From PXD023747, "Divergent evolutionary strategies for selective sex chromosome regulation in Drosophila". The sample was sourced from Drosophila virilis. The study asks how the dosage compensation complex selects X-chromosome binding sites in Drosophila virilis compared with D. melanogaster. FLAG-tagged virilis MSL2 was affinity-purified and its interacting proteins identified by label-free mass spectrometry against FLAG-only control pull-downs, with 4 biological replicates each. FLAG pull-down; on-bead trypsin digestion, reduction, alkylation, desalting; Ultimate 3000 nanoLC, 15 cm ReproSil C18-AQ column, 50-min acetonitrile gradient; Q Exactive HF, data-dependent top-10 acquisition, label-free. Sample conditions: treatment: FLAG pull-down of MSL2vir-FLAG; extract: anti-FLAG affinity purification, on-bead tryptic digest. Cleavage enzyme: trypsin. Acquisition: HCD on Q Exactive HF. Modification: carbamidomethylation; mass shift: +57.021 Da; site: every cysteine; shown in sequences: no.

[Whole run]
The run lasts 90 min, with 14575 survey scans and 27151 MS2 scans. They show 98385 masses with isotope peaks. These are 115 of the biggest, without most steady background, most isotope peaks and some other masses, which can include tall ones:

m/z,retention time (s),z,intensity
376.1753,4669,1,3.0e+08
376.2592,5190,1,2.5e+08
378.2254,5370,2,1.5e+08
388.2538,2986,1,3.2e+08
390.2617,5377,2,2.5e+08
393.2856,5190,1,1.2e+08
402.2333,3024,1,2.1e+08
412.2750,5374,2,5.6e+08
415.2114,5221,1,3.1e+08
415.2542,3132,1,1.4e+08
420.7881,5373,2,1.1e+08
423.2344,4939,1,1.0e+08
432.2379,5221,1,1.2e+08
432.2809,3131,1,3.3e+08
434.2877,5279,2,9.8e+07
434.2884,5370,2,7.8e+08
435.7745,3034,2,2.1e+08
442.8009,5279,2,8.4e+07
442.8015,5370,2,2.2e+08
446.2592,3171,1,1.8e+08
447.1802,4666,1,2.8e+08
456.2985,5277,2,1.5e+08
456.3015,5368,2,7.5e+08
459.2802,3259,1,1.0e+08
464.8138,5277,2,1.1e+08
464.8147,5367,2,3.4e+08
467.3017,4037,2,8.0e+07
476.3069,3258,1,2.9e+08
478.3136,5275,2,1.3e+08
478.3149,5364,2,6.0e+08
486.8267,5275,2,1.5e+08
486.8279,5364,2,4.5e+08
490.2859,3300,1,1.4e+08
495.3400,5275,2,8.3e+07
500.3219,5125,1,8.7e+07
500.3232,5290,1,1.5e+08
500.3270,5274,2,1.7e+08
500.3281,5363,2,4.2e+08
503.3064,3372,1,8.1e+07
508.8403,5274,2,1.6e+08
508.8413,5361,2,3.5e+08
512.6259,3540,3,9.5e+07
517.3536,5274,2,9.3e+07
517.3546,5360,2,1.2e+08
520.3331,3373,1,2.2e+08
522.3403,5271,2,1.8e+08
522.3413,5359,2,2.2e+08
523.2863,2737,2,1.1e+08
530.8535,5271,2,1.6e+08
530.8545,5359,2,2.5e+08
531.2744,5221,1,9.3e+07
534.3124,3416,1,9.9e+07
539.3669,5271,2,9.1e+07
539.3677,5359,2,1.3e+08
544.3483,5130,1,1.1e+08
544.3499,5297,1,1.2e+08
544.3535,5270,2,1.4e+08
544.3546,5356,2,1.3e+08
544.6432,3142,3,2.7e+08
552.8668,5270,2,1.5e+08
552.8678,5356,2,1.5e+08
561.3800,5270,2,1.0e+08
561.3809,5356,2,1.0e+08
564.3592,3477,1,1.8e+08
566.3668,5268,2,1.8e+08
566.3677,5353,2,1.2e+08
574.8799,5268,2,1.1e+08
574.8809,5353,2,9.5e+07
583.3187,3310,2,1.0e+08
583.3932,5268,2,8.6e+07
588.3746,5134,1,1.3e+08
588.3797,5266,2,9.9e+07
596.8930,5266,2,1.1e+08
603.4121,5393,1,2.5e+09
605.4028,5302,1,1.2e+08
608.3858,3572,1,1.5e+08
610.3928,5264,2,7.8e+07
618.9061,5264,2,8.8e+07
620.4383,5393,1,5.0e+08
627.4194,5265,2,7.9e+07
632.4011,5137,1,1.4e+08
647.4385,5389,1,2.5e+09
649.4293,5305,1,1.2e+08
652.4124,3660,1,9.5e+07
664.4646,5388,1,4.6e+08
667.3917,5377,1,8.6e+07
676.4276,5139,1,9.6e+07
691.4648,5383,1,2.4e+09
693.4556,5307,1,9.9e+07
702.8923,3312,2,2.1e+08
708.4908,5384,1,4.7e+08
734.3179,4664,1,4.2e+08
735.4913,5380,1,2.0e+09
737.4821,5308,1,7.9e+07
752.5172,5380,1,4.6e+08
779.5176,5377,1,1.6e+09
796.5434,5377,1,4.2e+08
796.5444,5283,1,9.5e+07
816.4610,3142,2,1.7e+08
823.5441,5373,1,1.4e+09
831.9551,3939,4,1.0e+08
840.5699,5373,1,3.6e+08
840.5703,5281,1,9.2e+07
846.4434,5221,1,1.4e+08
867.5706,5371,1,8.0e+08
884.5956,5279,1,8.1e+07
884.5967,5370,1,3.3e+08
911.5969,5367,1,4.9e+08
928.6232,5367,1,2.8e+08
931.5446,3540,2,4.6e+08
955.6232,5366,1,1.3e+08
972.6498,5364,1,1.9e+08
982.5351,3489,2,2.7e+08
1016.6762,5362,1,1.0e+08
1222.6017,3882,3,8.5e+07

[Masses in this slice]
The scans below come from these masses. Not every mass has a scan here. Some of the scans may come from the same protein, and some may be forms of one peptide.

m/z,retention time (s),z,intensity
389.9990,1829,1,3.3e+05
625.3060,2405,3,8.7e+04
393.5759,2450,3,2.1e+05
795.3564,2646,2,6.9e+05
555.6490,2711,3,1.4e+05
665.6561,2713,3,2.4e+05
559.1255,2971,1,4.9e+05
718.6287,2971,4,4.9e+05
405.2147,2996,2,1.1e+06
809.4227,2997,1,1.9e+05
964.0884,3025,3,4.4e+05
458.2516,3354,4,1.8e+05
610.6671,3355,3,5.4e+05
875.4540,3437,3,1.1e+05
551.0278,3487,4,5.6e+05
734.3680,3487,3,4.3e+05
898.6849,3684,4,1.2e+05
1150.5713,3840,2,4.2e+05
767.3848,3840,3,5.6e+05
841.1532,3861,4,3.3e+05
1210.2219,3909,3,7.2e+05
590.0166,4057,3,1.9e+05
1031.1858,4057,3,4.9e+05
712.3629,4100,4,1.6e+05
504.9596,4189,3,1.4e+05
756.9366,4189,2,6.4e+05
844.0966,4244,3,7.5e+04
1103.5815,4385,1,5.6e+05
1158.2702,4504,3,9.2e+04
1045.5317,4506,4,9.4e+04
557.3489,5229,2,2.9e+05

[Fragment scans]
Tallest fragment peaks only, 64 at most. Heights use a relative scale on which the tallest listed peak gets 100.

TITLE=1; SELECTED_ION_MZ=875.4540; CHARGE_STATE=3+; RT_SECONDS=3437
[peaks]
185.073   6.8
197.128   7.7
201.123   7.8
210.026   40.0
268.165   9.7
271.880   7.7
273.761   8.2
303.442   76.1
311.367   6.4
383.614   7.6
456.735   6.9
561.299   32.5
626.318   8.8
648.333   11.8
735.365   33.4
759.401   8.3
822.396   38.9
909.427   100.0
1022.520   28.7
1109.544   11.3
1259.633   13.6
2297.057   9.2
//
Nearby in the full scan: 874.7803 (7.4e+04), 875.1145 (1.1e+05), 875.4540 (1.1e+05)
Potential peptides:
1. LTVEANIKNDLTSNSLSSSSPSTTR selected as M+2, probability 85%
2. another sequence or form, probability 15%
Source protein: RanBD1 domain-containing protein (Dvir\GJ22132, B4LJM3)
Assignments: 197.128 b2-H2O, 201.123 internal TV, 561.299 y5, 648.333 y6, 735.365 y7, 822.396 y8, 909.427 y9, 1022.520 y10, 1109.544 y11

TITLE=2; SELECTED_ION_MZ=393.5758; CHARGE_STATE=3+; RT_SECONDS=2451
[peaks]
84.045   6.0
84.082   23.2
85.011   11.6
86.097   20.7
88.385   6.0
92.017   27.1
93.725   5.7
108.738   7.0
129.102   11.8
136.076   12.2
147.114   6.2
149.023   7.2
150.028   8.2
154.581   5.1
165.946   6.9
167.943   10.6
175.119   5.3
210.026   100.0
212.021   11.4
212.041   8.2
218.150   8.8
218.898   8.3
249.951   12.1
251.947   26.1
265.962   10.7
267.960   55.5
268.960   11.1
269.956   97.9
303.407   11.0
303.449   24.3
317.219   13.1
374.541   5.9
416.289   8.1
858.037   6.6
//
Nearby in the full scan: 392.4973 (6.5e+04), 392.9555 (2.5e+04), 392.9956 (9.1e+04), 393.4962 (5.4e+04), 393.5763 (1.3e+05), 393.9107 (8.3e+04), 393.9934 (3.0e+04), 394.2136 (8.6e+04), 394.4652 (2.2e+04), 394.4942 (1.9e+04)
Potential peptides:
1. KKEITYVVAK, probability 80%
2. another sequence or form, probability 20%
Source protein: Putative rRNA methyltransferase (Dvir\GJ15847, B4MA57), if the peptide is right
Assignments: 84.045 E-H2O immonium, 84.082 K-NH3 immonium, 86.097 L/I immonium, 129.102 b2++, 136.076 Y immonium, 147.114 y1, 218.150 y2, 317.219 y3, 416.289 y4

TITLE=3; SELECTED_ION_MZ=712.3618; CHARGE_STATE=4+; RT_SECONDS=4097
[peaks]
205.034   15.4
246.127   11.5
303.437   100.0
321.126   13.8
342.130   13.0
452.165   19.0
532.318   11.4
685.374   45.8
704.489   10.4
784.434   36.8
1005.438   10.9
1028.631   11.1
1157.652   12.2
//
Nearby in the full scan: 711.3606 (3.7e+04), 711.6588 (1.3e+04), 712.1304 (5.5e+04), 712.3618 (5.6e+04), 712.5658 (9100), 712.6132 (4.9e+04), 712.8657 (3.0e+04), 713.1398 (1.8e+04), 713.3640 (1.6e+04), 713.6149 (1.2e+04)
Potential peptides:
1. MGKNNVMMVCIPTPDEPKALSMLLR selected as M+1, probability 45%
2. MGKNN[Deamidated]VMMVCIPTPDEPKALSMLLR, probability 5%
3. MGKN[Deamidated]NVMMVCIPTPDEPKALSMLLR, probability 5%
4. another sequence or form, probability 45%
Either deamidation, or the instrument picked a heavier isotope.
Source protein: RanBD1 domain-containing protein (Dvir\GJ22132, B4LJM3), if the peptide is right
Assignments for the leading candidate: 342.130 internal PDE, 532.318 y4, 685.374 y12++, 784.434 y14++, 1028.631 y9, 1157.652 y10

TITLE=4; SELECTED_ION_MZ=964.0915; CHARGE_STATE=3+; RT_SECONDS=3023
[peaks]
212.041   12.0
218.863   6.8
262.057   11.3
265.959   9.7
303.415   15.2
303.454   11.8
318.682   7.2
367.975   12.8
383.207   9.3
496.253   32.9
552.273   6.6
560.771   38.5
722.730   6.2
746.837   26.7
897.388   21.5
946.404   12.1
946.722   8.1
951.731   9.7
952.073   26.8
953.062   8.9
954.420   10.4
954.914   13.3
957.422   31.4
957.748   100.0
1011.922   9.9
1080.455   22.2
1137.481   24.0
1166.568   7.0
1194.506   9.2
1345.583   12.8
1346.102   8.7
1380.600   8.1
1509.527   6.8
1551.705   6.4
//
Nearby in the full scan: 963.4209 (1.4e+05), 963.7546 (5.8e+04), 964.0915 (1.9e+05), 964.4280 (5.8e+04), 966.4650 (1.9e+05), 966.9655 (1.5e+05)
Potential peptides:
1. QATSNLNHDNWDQEDEPEERGTFR selected as M+2, probability 90%
Source protein: RanBD1 domain-containing protein (Dvir\GJ22132, B4LJM3)
Assignments: 318.682 y5++, 383.207 y6++, 496.253 y8++, 560.771 y9++, 746.837 y12++, 897.388 y14++, 954.420 y15++, 954.914 y15++ M+1, 957.422 parent-H2O+++, 957.748 parent-NH3+++, 1011.922 y16++, 1080.455 y17++, 1137.481 y18++, 1380.600 y23++

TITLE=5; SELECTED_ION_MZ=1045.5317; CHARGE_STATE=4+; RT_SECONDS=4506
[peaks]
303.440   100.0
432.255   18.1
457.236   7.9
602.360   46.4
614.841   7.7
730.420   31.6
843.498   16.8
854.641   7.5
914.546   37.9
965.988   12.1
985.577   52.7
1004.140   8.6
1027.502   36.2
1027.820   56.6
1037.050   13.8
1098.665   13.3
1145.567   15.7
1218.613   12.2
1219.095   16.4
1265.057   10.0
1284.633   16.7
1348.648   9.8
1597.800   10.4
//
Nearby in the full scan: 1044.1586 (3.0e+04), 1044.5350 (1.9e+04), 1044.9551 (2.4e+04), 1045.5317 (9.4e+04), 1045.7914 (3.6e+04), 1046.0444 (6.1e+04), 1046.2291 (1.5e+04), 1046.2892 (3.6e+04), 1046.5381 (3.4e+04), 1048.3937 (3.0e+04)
Potential peptides:
1. IKAEGYTEQDIALRN[Deamidated]DLAASEFMQAENALAALQGIGSIR, probability 50%
2. IKAEGYTEQ[Deamidated]DIALRNDLAASEFMQAENALAALQGIGSIR, probability 15%
3. IKAEGYTEQDIALRNDLAASEFMQ[Deamidated]AENALAALQGIGSIR, probability 5%
4. another sequence or form, probability 30%
Positional isomers that this scan does not fully resolve.
Source protein: Putative rRNA methyltransferase (Dvir\GJ15847, B4MA57), if the peptide is right
Assignments for the leading candidate: 432.255 y4, 602.360 y6, 730.420 y7, 843.498 y8, 914.546 y9, 985.577 y10, 1004.140 b27+++, 1027.820 b28+++, 1098.665 y11, 1145.567 b21++, 1219.095 b22++, 1284.633 b23++, 1348.648 b24++

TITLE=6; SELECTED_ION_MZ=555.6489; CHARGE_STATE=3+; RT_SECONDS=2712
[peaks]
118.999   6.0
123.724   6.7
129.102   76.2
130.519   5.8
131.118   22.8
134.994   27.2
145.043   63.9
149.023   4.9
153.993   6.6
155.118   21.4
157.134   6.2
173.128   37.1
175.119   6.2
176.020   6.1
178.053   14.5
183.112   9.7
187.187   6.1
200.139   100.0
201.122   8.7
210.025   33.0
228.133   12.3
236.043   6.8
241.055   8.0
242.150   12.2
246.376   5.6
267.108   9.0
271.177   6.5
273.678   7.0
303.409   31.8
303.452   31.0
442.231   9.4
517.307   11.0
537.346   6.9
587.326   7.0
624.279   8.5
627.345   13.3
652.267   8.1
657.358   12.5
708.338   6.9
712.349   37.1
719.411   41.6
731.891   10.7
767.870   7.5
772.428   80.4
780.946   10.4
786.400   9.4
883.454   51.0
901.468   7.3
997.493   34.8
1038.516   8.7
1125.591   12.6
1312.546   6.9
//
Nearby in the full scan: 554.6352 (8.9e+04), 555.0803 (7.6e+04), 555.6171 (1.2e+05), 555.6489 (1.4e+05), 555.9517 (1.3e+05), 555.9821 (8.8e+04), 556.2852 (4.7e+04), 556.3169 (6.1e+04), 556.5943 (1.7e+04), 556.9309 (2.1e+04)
Potential peptides:
1. NIAIKKNPEELNGPK, probability 99%
Source protein: Poly [ADP-ribose] polymerase (Dvir\GJ11149, B4MC98)
Assignments: 129.102 y1-H2O, 200.139 a2, 228.133 b2, 271.177 a3, 442.231 y8++, 627.345 y11++, 657.358 y6, 719.411 y13++, 786.400 y7, 883.454 y8, 997.493 y9, 1125.591 y10

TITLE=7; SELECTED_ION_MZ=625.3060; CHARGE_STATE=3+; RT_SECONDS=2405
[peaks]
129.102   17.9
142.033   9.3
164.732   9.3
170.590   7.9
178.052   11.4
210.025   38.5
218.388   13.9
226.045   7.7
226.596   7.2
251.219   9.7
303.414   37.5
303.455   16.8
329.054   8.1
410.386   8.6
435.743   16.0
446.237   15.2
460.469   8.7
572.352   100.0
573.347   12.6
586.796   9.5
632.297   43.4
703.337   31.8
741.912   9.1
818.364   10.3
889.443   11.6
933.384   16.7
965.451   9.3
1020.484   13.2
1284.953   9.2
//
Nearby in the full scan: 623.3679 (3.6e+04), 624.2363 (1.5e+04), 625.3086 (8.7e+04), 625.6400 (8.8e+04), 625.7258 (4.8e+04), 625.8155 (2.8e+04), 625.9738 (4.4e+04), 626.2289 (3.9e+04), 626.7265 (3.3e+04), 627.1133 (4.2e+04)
Potential peptides:
1. RKAAIGSADADDAGESPSR, probability 90%
Source protein: RanBD1 domain-containing protein (Dvir\GJ22132, B4LJM3)
Assignments: 435.743 b9++, 446.237 y4, 632.297 y6, 703.337 y7, 818.364 y8, 933.384 y9

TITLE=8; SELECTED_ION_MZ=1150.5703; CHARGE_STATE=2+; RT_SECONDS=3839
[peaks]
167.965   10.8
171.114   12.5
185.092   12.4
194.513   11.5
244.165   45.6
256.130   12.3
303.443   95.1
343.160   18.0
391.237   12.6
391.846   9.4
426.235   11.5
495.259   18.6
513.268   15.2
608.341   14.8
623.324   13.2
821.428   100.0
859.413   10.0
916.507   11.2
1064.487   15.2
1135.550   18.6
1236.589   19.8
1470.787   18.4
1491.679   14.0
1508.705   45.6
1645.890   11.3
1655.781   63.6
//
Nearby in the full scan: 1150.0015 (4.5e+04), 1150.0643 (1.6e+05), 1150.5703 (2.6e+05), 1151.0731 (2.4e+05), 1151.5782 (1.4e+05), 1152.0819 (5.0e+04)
Potential peptides:
1. AVATTSIFGNTTANEPTTMFPK selected as M+1, probability 90%
Source protein: RanBD1 domain-containing protein (Dvir\GJ22132, B4LJM3)
Assignments: 171.114 b2, 244.165 y2, 391.237 y3, 426.235 b5-H2O, 513.268 b6-H2O, 623.324 y5, 821.428 y7, 1135.550 y10, 1236.589 y11, 1491.679 y14-NH3, 1508.705 y14, 1655.781 y15

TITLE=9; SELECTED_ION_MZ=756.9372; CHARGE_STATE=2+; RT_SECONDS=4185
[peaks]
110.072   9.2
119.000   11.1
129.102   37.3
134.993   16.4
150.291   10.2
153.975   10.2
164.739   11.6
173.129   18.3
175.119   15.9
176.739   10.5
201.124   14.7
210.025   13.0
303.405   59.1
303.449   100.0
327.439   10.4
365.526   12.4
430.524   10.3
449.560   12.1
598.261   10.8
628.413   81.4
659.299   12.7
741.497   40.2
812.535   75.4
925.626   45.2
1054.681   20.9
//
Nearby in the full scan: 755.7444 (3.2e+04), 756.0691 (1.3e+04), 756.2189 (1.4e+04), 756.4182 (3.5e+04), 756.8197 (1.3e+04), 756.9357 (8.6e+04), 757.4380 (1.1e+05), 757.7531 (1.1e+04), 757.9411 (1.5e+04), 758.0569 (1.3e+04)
Potential peptides:
1. LSEEELALGALLVR, probability 99%
Source protein: Putative rRNA methyltransferase (Dvir\GJ15847, B4MA57)
Assignments: 173.129 a2, 175.119 y1, 201.124 b2, 628.413 y6, 741.497 y7, 812.535 y8, 925.626 y9

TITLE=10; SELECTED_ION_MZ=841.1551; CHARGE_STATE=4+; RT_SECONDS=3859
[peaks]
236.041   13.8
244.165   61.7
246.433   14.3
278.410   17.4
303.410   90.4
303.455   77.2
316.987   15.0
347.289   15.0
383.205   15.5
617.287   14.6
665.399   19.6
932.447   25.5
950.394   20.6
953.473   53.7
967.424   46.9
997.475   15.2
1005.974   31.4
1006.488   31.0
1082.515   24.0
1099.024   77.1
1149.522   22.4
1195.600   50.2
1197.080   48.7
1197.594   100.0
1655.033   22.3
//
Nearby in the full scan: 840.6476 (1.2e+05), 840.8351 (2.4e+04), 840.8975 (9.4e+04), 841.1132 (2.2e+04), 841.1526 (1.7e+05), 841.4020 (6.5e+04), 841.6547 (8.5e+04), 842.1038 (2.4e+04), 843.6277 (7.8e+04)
Potential peptides:
1. YAFNDENLPVWFEQDEAEHMTKPQPVPK selected as M+2, probability 60%
2. another sequence or form, probability 40%
Source protein: Putative rRNA methyltransferase (Dvir\GJ15847, B4MA57), if the peptide is right
Assignments: 244.165 y2, 383.205 internal PVW, 665.399 y6, 932.447 y16++, 950.394 b8-NH3, 967.424 b8, 997.475 y17-NH3++, 1005.974 y17++, 1099.024 y18++, 1197.080 y20++

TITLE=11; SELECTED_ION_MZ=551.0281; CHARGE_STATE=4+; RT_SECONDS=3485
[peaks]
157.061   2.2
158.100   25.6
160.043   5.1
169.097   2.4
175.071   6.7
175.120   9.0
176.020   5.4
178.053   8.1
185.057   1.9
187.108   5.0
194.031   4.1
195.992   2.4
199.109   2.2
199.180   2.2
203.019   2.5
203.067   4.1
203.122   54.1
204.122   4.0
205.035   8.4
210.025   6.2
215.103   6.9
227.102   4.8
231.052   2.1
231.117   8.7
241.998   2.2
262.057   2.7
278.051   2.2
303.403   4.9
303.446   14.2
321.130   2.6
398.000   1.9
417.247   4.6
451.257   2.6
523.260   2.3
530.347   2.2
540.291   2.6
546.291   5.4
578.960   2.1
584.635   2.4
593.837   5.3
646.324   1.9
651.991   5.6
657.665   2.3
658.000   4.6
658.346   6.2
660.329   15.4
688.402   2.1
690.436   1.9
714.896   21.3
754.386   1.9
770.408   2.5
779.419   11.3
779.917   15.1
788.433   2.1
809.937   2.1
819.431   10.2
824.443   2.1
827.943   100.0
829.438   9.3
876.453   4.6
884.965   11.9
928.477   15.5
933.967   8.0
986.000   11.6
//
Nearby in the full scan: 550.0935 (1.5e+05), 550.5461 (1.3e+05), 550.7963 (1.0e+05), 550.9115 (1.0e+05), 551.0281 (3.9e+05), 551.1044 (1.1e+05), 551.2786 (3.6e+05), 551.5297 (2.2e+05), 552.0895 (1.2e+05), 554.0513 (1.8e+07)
Potential peptides:
1. MVDSNPEIERELKNELER, probability 99%
Source protein: Uncharacterized protein (Dvir\GJ23589, B4LVY8)
Assignments: 175.071 internal DS-CO, 175.120 y1, 185.057 internal DS-H2O, 187.108 internal VD-CO, 199.109 internal PE-CO, 203.067 internal DS, 203.122 a2, 215.103 internal VD, 227.102 internal PE, 231.117 b2, 417.247 y3, 451.257 y7++, 546.291 y4, 593.837 y9++, 657.665 y16+++, 658.000 y16+++ M+1, 658.346 y10++, 660.329 y5, 714.896 y11++, 779.419 y12++, 779.917 y12++ M+1, 788.433 y6, 819.431 y13-NH3++, 827.943 y13++, 876.453 y14-NH3++, 884.965 y14++, 928.477 y15++, 986.000 y16++

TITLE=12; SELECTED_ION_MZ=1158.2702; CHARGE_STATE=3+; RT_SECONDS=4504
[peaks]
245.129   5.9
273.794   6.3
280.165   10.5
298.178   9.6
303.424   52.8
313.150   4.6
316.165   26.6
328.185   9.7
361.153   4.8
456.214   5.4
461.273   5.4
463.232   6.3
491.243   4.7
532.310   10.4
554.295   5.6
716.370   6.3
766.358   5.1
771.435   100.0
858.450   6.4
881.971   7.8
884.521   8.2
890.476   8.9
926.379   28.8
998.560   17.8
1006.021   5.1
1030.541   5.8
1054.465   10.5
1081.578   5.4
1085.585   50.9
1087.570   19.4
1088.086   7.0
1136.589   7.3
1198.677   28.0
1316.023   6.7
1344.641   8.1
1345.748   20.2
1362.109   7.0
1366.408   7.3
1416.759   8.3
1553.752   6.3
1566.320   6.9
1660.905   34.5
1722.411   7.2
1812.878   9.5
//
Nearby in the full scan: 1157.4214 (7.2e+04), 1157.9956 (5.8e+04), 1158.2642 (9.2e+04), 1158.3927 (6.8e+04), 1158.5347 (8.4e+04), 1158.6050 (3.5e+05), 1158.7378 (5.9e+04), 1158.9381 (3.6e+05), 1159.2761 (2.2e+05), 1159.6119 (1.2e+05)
Potential peptides:
1. SVFSGFSGFGKPAAAAATGTPFAFLSNLPAAAATAAK, probability 90%
Source protein: RanBD1 domain-containing protein (Dvir\GJ22132, B4LJM3)
Assignments: 245.129 internal PF, 316.165 b3-H2O, 461.273 y5, 463.232 internal PFAF, 532.310 y6, 771.435 y9, 884.521 y10, 998.560 y11, 1085.585 y12, 1198.677 y13, 1345.748 y14, 1416.759 y15, 1553.752 b17, 1660.905 y17, 1812.878 b20

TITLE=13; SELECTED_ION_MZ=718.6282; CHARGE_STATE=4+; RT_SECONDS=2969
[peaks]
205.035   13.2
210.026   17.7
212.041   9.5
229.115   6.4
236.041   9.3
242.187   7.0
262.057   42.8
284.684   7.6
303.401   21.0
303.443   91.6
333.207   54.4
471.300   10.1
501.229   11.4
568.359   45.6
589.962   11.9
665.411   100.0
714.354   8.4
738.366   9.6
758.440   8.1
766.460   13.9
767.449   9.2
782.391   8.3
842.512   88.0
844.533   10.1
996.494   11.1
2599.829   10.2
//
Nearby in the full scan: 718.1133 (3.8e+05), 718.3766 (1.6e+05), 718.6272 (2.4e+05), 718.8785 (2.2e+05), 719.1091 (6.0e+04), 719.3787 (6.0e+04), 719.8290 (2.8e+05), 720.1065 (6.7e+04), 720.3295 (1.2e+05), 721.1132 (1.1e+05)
Potential peptides:
1. FAESSPKPSTSISTAKDDAAITPPPAKR selected as M+1, probability 60%
2. another sequence or form, probability 40%
Source protein: RanBD1 domain-containing protein (Dvir\GJ22132, B4LJM3), if the peptide is right
Assignments: 284.684 y5++, 333.207 y6++, 471.300 y4, 568.359 y5, 665.411 y6, 766.460 y7, 996.494 b20++

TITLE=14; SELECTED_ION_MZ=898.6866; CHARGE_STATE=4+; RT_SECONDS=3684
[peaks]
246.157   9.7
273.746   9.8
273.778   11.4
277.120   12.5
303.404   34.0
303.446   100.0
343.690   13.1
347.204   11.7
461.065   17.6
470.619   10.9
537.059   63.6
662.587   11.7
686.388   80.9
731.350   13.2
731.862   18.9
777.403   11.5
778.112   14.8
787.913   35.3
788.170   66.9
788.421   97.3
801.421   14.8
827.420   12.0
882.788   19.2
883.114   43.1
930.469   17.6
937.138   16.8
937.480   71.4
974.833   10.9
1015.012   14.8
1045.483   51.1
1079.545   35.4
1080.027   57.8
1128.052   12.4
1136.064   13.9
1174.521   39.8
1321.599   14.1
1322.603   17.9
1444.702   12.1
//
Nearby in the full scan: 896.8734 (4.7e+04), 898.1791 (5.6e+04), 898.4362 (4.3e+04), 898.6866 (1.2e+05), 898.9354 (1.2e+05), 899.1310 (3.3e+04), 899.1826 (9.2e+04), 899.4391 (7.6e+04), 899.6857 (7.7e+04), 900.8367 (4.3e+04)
Potential peptides:
1. VQQEATRPVKAYEGLDNEELFEDEDPLETAR, probability 90%
Source protein: Ribosome biogenesis protein BRX1 homolog (Dvir\GJ12560, B4LBQ6)
Assignments: 246.157 y2, 343.690 y6++, 347.204 y3, 686.388 y6, 801.421 y7, 827.420 b15-NH3++, 930.469 y8, 1015.012 b18++, 1045.483 y9, 1079.545 b19++, 1136.064 b20++, 1174.521 y10, 1321.599 y11, 1322.603 y11 M+1

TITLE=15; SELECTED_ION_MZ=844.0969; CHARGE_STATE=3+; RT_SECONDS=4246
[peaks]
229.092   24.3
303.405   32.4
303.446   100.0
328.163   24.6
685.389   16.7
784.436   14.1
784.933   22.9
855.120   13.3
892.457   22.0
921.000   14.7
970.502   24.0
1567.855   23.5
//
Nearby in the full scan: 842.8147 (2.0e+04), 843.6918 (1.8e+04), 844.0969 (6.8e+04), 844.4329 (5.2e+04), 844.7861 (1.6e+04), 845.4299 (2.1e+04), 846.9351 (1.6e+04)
Potential peptides:
1. NNVMMVCIPTPDEPKALSMLLR selected as M+1, probability 90%
Source protein: RanBD1 domain-containing protein (Dvir\GJ22132, B4LJM3)
Assignments: 229.092 b2, 328.163 b3, 685.389 y12++, 784.436 y14++, 784.933 y14++ M+1, 921.000 y16++, 970.502 y17++, 1567.855 y14

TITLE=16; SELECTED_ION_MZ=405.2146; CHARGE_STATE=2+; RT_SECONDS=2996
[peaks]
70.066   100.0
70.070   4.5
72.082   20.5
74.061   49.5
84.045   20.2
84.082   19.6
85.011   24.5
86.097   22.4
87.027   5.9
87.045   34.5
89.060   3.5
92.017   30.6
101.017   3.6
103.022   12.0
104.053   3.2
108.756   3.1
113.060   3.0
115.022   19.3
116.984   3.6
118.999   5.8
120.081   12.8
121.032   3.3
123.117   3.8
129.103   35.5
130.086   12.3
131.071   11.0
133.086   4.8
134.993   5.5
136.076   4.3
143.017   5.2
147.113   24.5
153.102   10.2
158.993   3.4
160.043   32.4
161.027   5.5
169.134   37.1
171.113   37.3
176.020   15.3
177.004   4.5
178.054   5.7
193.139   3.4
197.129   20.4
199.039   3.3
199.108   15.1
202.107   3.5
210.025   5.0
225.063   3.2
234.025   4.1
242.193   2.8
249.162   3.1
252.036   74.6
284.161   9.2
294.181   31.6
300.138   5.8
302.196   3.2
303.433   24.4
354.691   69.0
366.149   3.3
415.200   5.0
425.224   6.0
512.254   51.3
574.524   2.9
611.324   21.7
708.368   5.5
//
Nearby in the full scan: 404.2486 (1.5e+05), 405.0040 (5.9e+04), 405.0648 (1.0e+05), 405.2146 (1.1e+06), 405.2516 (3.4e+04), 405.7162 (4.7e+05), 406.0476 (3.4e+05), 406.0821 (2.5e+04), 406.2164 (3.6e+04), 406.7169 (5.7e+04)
Potential peptides:
1. TPVSMFK, probability 99%
Source protein: RanBD1 domain-containing protein (Dvir\GJ22132, B4LJM3)
Assignments: 70.066 P immonium, 72.082 V immonium, 74.061 a1, 84.082 K-NH3 immonium, 104.053 M immonium, 120.081 F immonium, 129.103 y1-H2O, 130.086 y1-NH3, 147.113 y1, 169.134 internal PV-CO, 171.113 a2, 197.129 internal PV, 199.108 b2, 284.161 internal PVS, 294.181 y2, 354.691 y6++, 366.149 internal SMF, 415.200 internal PVSM, 425.224 y3, 512.254 y4, 611.324 y5, 708.368 y6

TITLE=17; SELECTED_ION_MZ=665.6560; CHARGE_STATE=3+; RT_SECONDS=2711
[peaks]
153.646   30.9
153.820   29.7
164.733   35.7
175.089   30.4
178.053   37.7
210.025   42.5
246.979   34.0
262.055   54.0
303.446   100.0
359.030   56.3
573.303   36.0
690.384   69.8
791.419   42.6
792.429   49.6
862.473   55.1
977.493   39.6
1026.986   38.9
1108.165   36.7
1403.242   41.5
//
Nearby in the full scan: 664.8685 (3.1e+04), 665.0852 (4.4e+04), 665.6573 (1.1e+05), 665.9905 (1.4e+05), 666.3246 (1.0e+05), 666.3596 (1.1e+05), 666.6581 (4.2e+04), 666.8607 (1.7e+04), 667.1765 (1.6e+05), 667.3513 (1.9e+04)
Potential peptides:
1. MAEKIMENADATSQEKAK, probability 90%
Source protein: Putative rRNA methyltransferase (Dvir\GJ15847, B4MA57)
Assignments: 175.089 a2, 573.303 b5, 690.384 y6, 791.419 y7, 862.473 y8, 977.493 y9

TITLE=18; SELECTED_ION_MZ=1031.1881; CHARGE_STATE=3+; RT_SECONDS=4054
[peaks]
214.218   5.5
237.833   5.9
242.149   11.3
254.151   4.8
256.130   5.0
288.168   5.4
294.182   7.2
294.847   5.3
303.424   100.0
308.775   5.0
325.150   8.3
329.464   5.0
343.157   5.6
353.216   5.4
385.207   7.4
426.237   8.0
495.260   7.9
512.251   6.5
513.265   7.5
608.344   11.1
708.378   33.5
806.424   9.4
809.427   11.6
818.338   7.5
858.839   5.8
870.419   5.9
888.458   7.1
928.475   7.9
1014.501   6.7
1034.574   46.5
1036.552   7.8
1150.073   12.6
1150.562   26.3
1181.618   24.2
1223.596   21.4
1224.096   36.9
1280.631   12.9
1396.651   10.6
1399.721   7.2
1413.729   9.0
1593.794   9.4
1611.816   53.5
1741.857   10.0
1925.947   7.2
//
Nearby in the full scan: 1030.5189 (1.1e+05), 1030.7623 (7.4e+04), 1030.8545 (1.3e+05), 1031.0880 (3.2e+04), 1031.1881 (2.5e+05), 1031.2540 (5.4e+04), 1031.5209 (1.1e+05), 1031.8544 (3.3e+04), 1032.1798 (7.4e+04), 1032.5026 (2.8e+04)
Potential peptides:
1. AVATTSIFGNTTANEPTTMFPKTPVSMFK selected as M+2, probability 55%
2. AVATTSIFGNTTAN[Deamidated]EPTTMFPKTPVSMFK selected as M+1, probability 20%
3. AVATTSIFGN[Deamidated]TTANEPTTMFPKTPVSMFK selected as M+1, probability 10%
Either deamidation, or the instrument picked a heavier isotope.
Source protein: RanBD1 domain-containing protein (Dvir\GJ22132, B4LJM3)
Assignments for the leading candidate: 242.149 b3, 294.182 y2, 385.207 internal TPVS, 426.237 b5-H2O, 512.251 y4, 513.265 b6-H2O, 708.378 y6, 806.424 y14++, 809.427 y7, 1034.574 y9, 1150.073 y21++, 1181.618 y10, 1223.596 y22++, 1224.096 y22++ M+1, 1280.631 b25-H2O++, 1413.729 y12, 1593.794 y14-H2O, 1611.816 y14, 1925.947 y17

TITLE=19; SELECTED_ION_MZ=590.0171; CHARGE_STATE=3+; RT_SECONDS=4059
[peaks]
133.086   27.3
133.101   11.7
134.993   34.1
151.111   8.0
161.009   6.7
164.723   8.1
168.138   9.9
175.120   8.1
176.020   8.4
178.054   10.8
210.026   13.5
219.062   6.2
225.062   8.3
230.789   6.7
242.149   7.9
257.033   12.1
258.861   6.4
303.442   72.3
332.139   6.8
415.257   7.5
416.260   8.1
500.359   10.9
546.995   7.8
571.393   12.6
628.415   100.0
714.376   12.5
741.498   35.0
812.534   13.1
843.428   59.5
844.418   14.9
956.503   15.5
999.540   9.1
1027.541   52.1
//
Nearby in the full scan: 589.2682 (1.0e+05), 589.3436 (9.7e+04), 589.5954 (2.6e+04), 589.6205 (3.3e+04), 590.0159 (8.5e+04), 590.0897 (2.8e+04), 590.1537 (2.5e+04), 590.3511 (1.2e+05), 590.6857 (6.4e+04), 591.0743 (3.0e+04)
Compared with scan 9, the neutral mass is about 255.17 Da heavier. The peaks in common include scan 9's y1, y6, y7 and y8.
Potential peptides:
1. VRLSEEELALGALLVR, probability 99%
Source protein: Putative rRNA methyltransferase (Dvir\GJ15847, B4MA57)
Assignments: 175.120 y1, 242.149 internal ALG, 500.359 y4, 571.393 y5, 628.415 y6, 714.376 b6, 741.498 y7, 812.534 y8, 843.428 b7, 956.503 b8, 1027.541 b9

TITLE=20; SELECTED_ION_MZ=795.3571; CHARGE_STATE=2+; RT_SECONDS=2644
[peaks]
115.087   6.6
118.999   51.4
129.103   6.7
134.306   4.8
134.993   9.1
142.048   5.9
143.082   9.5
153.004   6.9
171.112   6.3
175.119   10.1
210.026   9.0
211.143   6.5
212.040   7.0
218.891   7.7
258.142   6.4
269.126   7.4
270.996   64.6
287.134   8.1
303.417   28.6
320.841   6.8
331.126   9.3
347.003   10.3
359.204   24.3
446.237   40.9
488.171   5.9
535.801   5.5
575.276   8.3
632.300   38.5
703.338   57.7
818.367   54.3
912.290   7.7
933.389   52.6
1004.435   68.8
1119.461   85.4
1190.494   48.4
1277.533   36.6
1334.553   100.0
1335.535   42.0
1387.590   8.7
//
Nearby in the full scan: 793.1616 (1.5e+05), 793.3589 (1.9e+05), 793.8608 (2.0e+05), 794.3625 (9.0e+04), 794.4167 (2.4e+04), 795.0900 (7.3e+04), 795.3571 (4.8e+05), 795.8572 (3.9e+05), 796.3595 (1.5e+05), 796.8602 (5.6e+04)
Against scan 7, this peptide measures about 284.20 Da lighter. Recurring here: scan 7's y4, y6, y7, y8 and y9.
Potential peptides:
1. AAIGSADADDAGESPSR, probability 99%
Source protein: RanBD1 domain-containing protein (Dvir\GJ22132, B4LJM3)
Assignments: 115.087 a2, 143.082 b2, 171.112 internal IG, 175.119 y1, 331.126 internal GSAD, 359.204 y3, 446.237 y4, 575.276 y5, 632.300 y6, 703.338 y7, 818.367 y8, 933.389 y9, 1004.435 y10, 1119.461 y11, 1190.494 y12, 1277.533 y13, 1334.553 y14

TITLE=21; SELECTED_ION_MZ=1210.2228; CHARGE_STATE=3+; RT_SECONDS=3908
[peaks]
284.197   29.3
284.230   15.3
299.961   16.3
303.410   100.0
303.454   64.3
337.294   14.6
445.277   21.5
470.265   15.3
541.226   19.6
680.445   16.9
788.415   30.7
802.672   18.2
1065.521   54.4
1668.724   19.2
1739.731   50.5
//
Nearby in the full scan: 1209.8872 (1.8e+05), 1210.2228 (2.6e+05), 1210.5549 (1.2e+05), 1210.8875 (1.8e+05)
Potential peptides:
1. VALWYEKDNLQNIGNEADDDEENYDLDNLAK selected as M+2, probability 55%
2. another sequence or form, probability 45%
Source protein: Putative rRNA methyltransferase (Dvir\GJ15847, B4MA57), if the peptide is right
Assignments: 284.197 b3, 445.277 y4, 788.415 y7, 1065.521 y9, 1739.731 y15

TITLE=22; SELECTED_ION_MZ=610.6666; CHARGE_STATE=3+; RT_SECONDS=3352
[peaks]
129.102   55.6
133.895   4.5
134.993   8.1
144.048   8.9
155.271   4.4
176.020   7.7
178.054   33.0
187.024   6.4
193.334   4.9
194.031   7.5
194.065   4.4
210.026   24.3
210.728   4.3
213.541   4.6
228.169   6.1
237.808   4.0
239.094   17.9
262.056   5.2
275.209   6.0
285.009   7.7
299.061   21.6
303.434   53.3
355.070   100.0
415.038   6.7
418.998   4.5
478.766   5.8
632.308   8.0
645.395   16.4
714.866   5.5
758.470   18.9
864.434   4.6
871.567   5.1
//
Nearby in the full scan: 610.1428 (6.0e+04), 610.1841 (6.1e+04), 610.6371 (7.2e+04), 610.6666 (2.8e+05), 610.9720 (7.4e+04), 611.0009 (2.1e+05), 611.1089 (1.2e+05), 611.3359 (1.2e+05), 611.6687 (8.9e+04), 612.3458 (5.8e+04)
Potential peptides:
1. VKTGEEADELLEQIKK, probability 90%
Source protein: RanBD1 domain-containing protein (Dvir\GJ22132, B4LJM3)
Assignments: 129.102 y1-H2O, 228.169 b2, 275.209 y2, 645.395 y5, 758.470 y6, 871.567 y7

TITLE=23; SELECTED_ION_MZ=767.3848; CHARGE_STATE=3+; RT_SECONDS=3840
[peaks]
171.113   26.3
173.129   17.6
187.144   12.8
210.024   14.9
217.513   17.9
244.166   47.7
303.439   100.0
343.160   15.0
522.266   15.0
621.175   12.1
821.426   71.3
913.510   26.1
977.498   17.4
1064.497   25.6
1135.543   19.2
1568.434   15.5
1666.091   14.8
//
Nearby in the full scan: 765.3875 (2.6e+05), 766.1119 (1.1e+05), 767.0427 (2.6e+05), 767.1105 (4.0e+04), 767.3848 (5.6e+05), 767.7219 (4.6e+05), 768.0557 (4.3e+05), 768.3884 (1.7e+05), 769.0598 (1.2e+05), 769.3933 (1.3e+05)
Potential peptides:
1. AVATTSIFGNTTANEPTTMFPK selected as M+1, probability 90%
Source protein: RanBD1 domain-containing protein (Dvir\GJ22132, B4LJM3)
Assignments: 171.113 b2, 244.166 y2, 522.266 y4, 821.426 y7, 1064.497 y9, 1135.543 y10

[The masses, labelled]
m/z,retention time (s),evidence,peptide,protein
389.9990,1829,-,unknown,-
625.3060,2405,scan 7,RKAAIGSADADDAGESPSR,RanBD1 domain-containing protein (B4LJM3)
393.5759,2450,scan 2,KKEITYVVAK (uncertain),"Putative rRNA methyltransferase (B4MA57), if the peptide is right"
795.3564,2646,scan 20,AAIGSADADDAGESPSR,RanBD1 domain-containing protein (B4LJM3)
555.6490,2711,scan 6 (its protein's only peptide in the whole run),NIAIKKNPEELNGPK,Poly [ADP-ribose] polymerase (B4MC98) (rests on one peptide)
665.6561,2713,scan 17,MAEKIMENADATSQEKAK,Putative rRNA methyltransferase (B4MA57)
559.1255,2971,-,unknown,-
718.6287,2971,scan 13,FAESSPKPSTSISTAKDDAAITPPPAKR selected as M+1 (uncertain),"RanBD1 domain-containing protein (B4LJM3), if the peptide is right"
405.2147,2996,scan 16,TPVSMFK,RanBD1 domain-containing protein (B4LJM3)
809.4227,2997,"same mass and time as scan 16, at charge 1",TPVSMFK,RanBD1 domain-containing protein (B4LJM3)
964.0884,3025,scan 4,QATSNLNHDNWDQEDEPEERGTFR selected as M+2,RanBD1 domain-containing protein (B4LJM3)
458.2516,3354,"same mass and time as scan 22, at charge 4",VKTGEEADELLEQIKK,RanBD1 domain-containing protein (B4LJM3)
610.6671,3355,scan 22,VKTGEEADELLEQIKK,RanBD1 domain-containing protein (B4LJM3)
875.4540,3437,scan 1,LTVEANIKNDLTSNSLSSSSPSTTR selected as M+2,RanBD1 domain-containing protein (B4LJM3)
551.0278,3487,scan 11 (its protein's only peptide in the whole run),MVDSNPEIERELKNELER,Uncharacterized protein (B4LVY8) (rests on one peptide)
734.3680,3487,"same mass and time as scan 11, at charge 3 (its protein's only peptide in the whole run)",MVDSNPEIERELKNELER,Uncharacterized protein (B4LVY8) (rests on one peptide)
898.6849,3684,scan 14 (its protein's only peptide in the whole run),VQQEATRPVKAYEGLDNEELFEDEDPLETAR,Ribosome biogenesis protein BRX1 homolog (B4LBQ6) (rests on one peptide)
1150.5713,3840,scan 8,AVATTSIFGNTTANEPTTMFPK selected as M+1,RanBD1 domain-containing protein (B4LJM3)
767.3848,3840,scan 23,AVATTSIFGNTTANEPTTMFPK selected as M+1,RanBD1 domain-containing protein (B4LJM3)
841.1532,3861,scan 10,YAFNDENLPVWFEQDEAEHMTKPQPVPK selected as M+2 (uncertain),"Putative rRNA methyltransferase (B4MA57), if the peptide is right"
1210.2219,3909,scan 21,VALWYEKDNLQNIGNEADDDEENYDLDNLAK selected as M+2 (uncertain),"Putative rRNA methyltransferase (B4MA57), if the peptide is right"
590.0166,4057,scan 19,VRLSEEELALGALLVR,Putative rRNA methyltransferase (B4MA57)
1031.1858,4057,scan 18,AVATTSIFGNTTANEPTTMFPKTPVSMFK selected as M+2 (uncertain),RanBD1 domain-containing protein (B4LJM3)
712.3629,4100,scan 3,MGKNNVMMVCIPTPDEPKALSMLLR selected as M+1 (only a guess),"RanBD1 domain-containing protein (B4LJM3), if the peptide is right"
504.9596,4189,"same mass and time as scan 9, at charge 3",LSEEELALGALLVR,Putative rRNA methyltransferase (B4MA57)
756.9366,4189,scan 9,LSEEELALGALLVR,Putative rRNA methyltransferase (B4MA57)
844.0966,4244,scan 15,NNVMMVCIPTPDEPKALSMLLR selected as M+1,RanBD1 domain-containing protein (B4LJM3)
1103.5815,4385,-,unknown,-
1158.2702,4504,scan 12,SVFSGFSGFGKPAAAAATGTPFAFLSNLPAAAATAAK,RanBD1 domain-containing protein (B4LJM3)
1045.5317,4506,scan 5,IKAEGYTEQDIALRN[Deamidated]DLAASEFMQAENALAALQGIGSIR (only a guess),"Putative rRNA methyltransferase (B4MA57), if the peptide is right"
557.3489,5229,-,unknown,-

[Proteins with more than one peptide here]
- Scans 1, 4, 7, 8, 12, 15, 16, 18, 20, 22 and 23: 10 peptides of RanBD1 domain-containing protein (Dvir\GJ22132, B4LJM3). These scans cover residues 6-29, 47-102, 131-184 and 579-616 of its 619 residues. Scans 3 and 13 may belong here too.
- Scans 9, 17 and 19: 3 peptides of Putative rRNA methyltransferase (Dvir\GJ15847, B4MA57). These scans cover residues 636-651 and 736-753 of its 831 residues. Scans 2, 5, 10 and 21 may belong here too.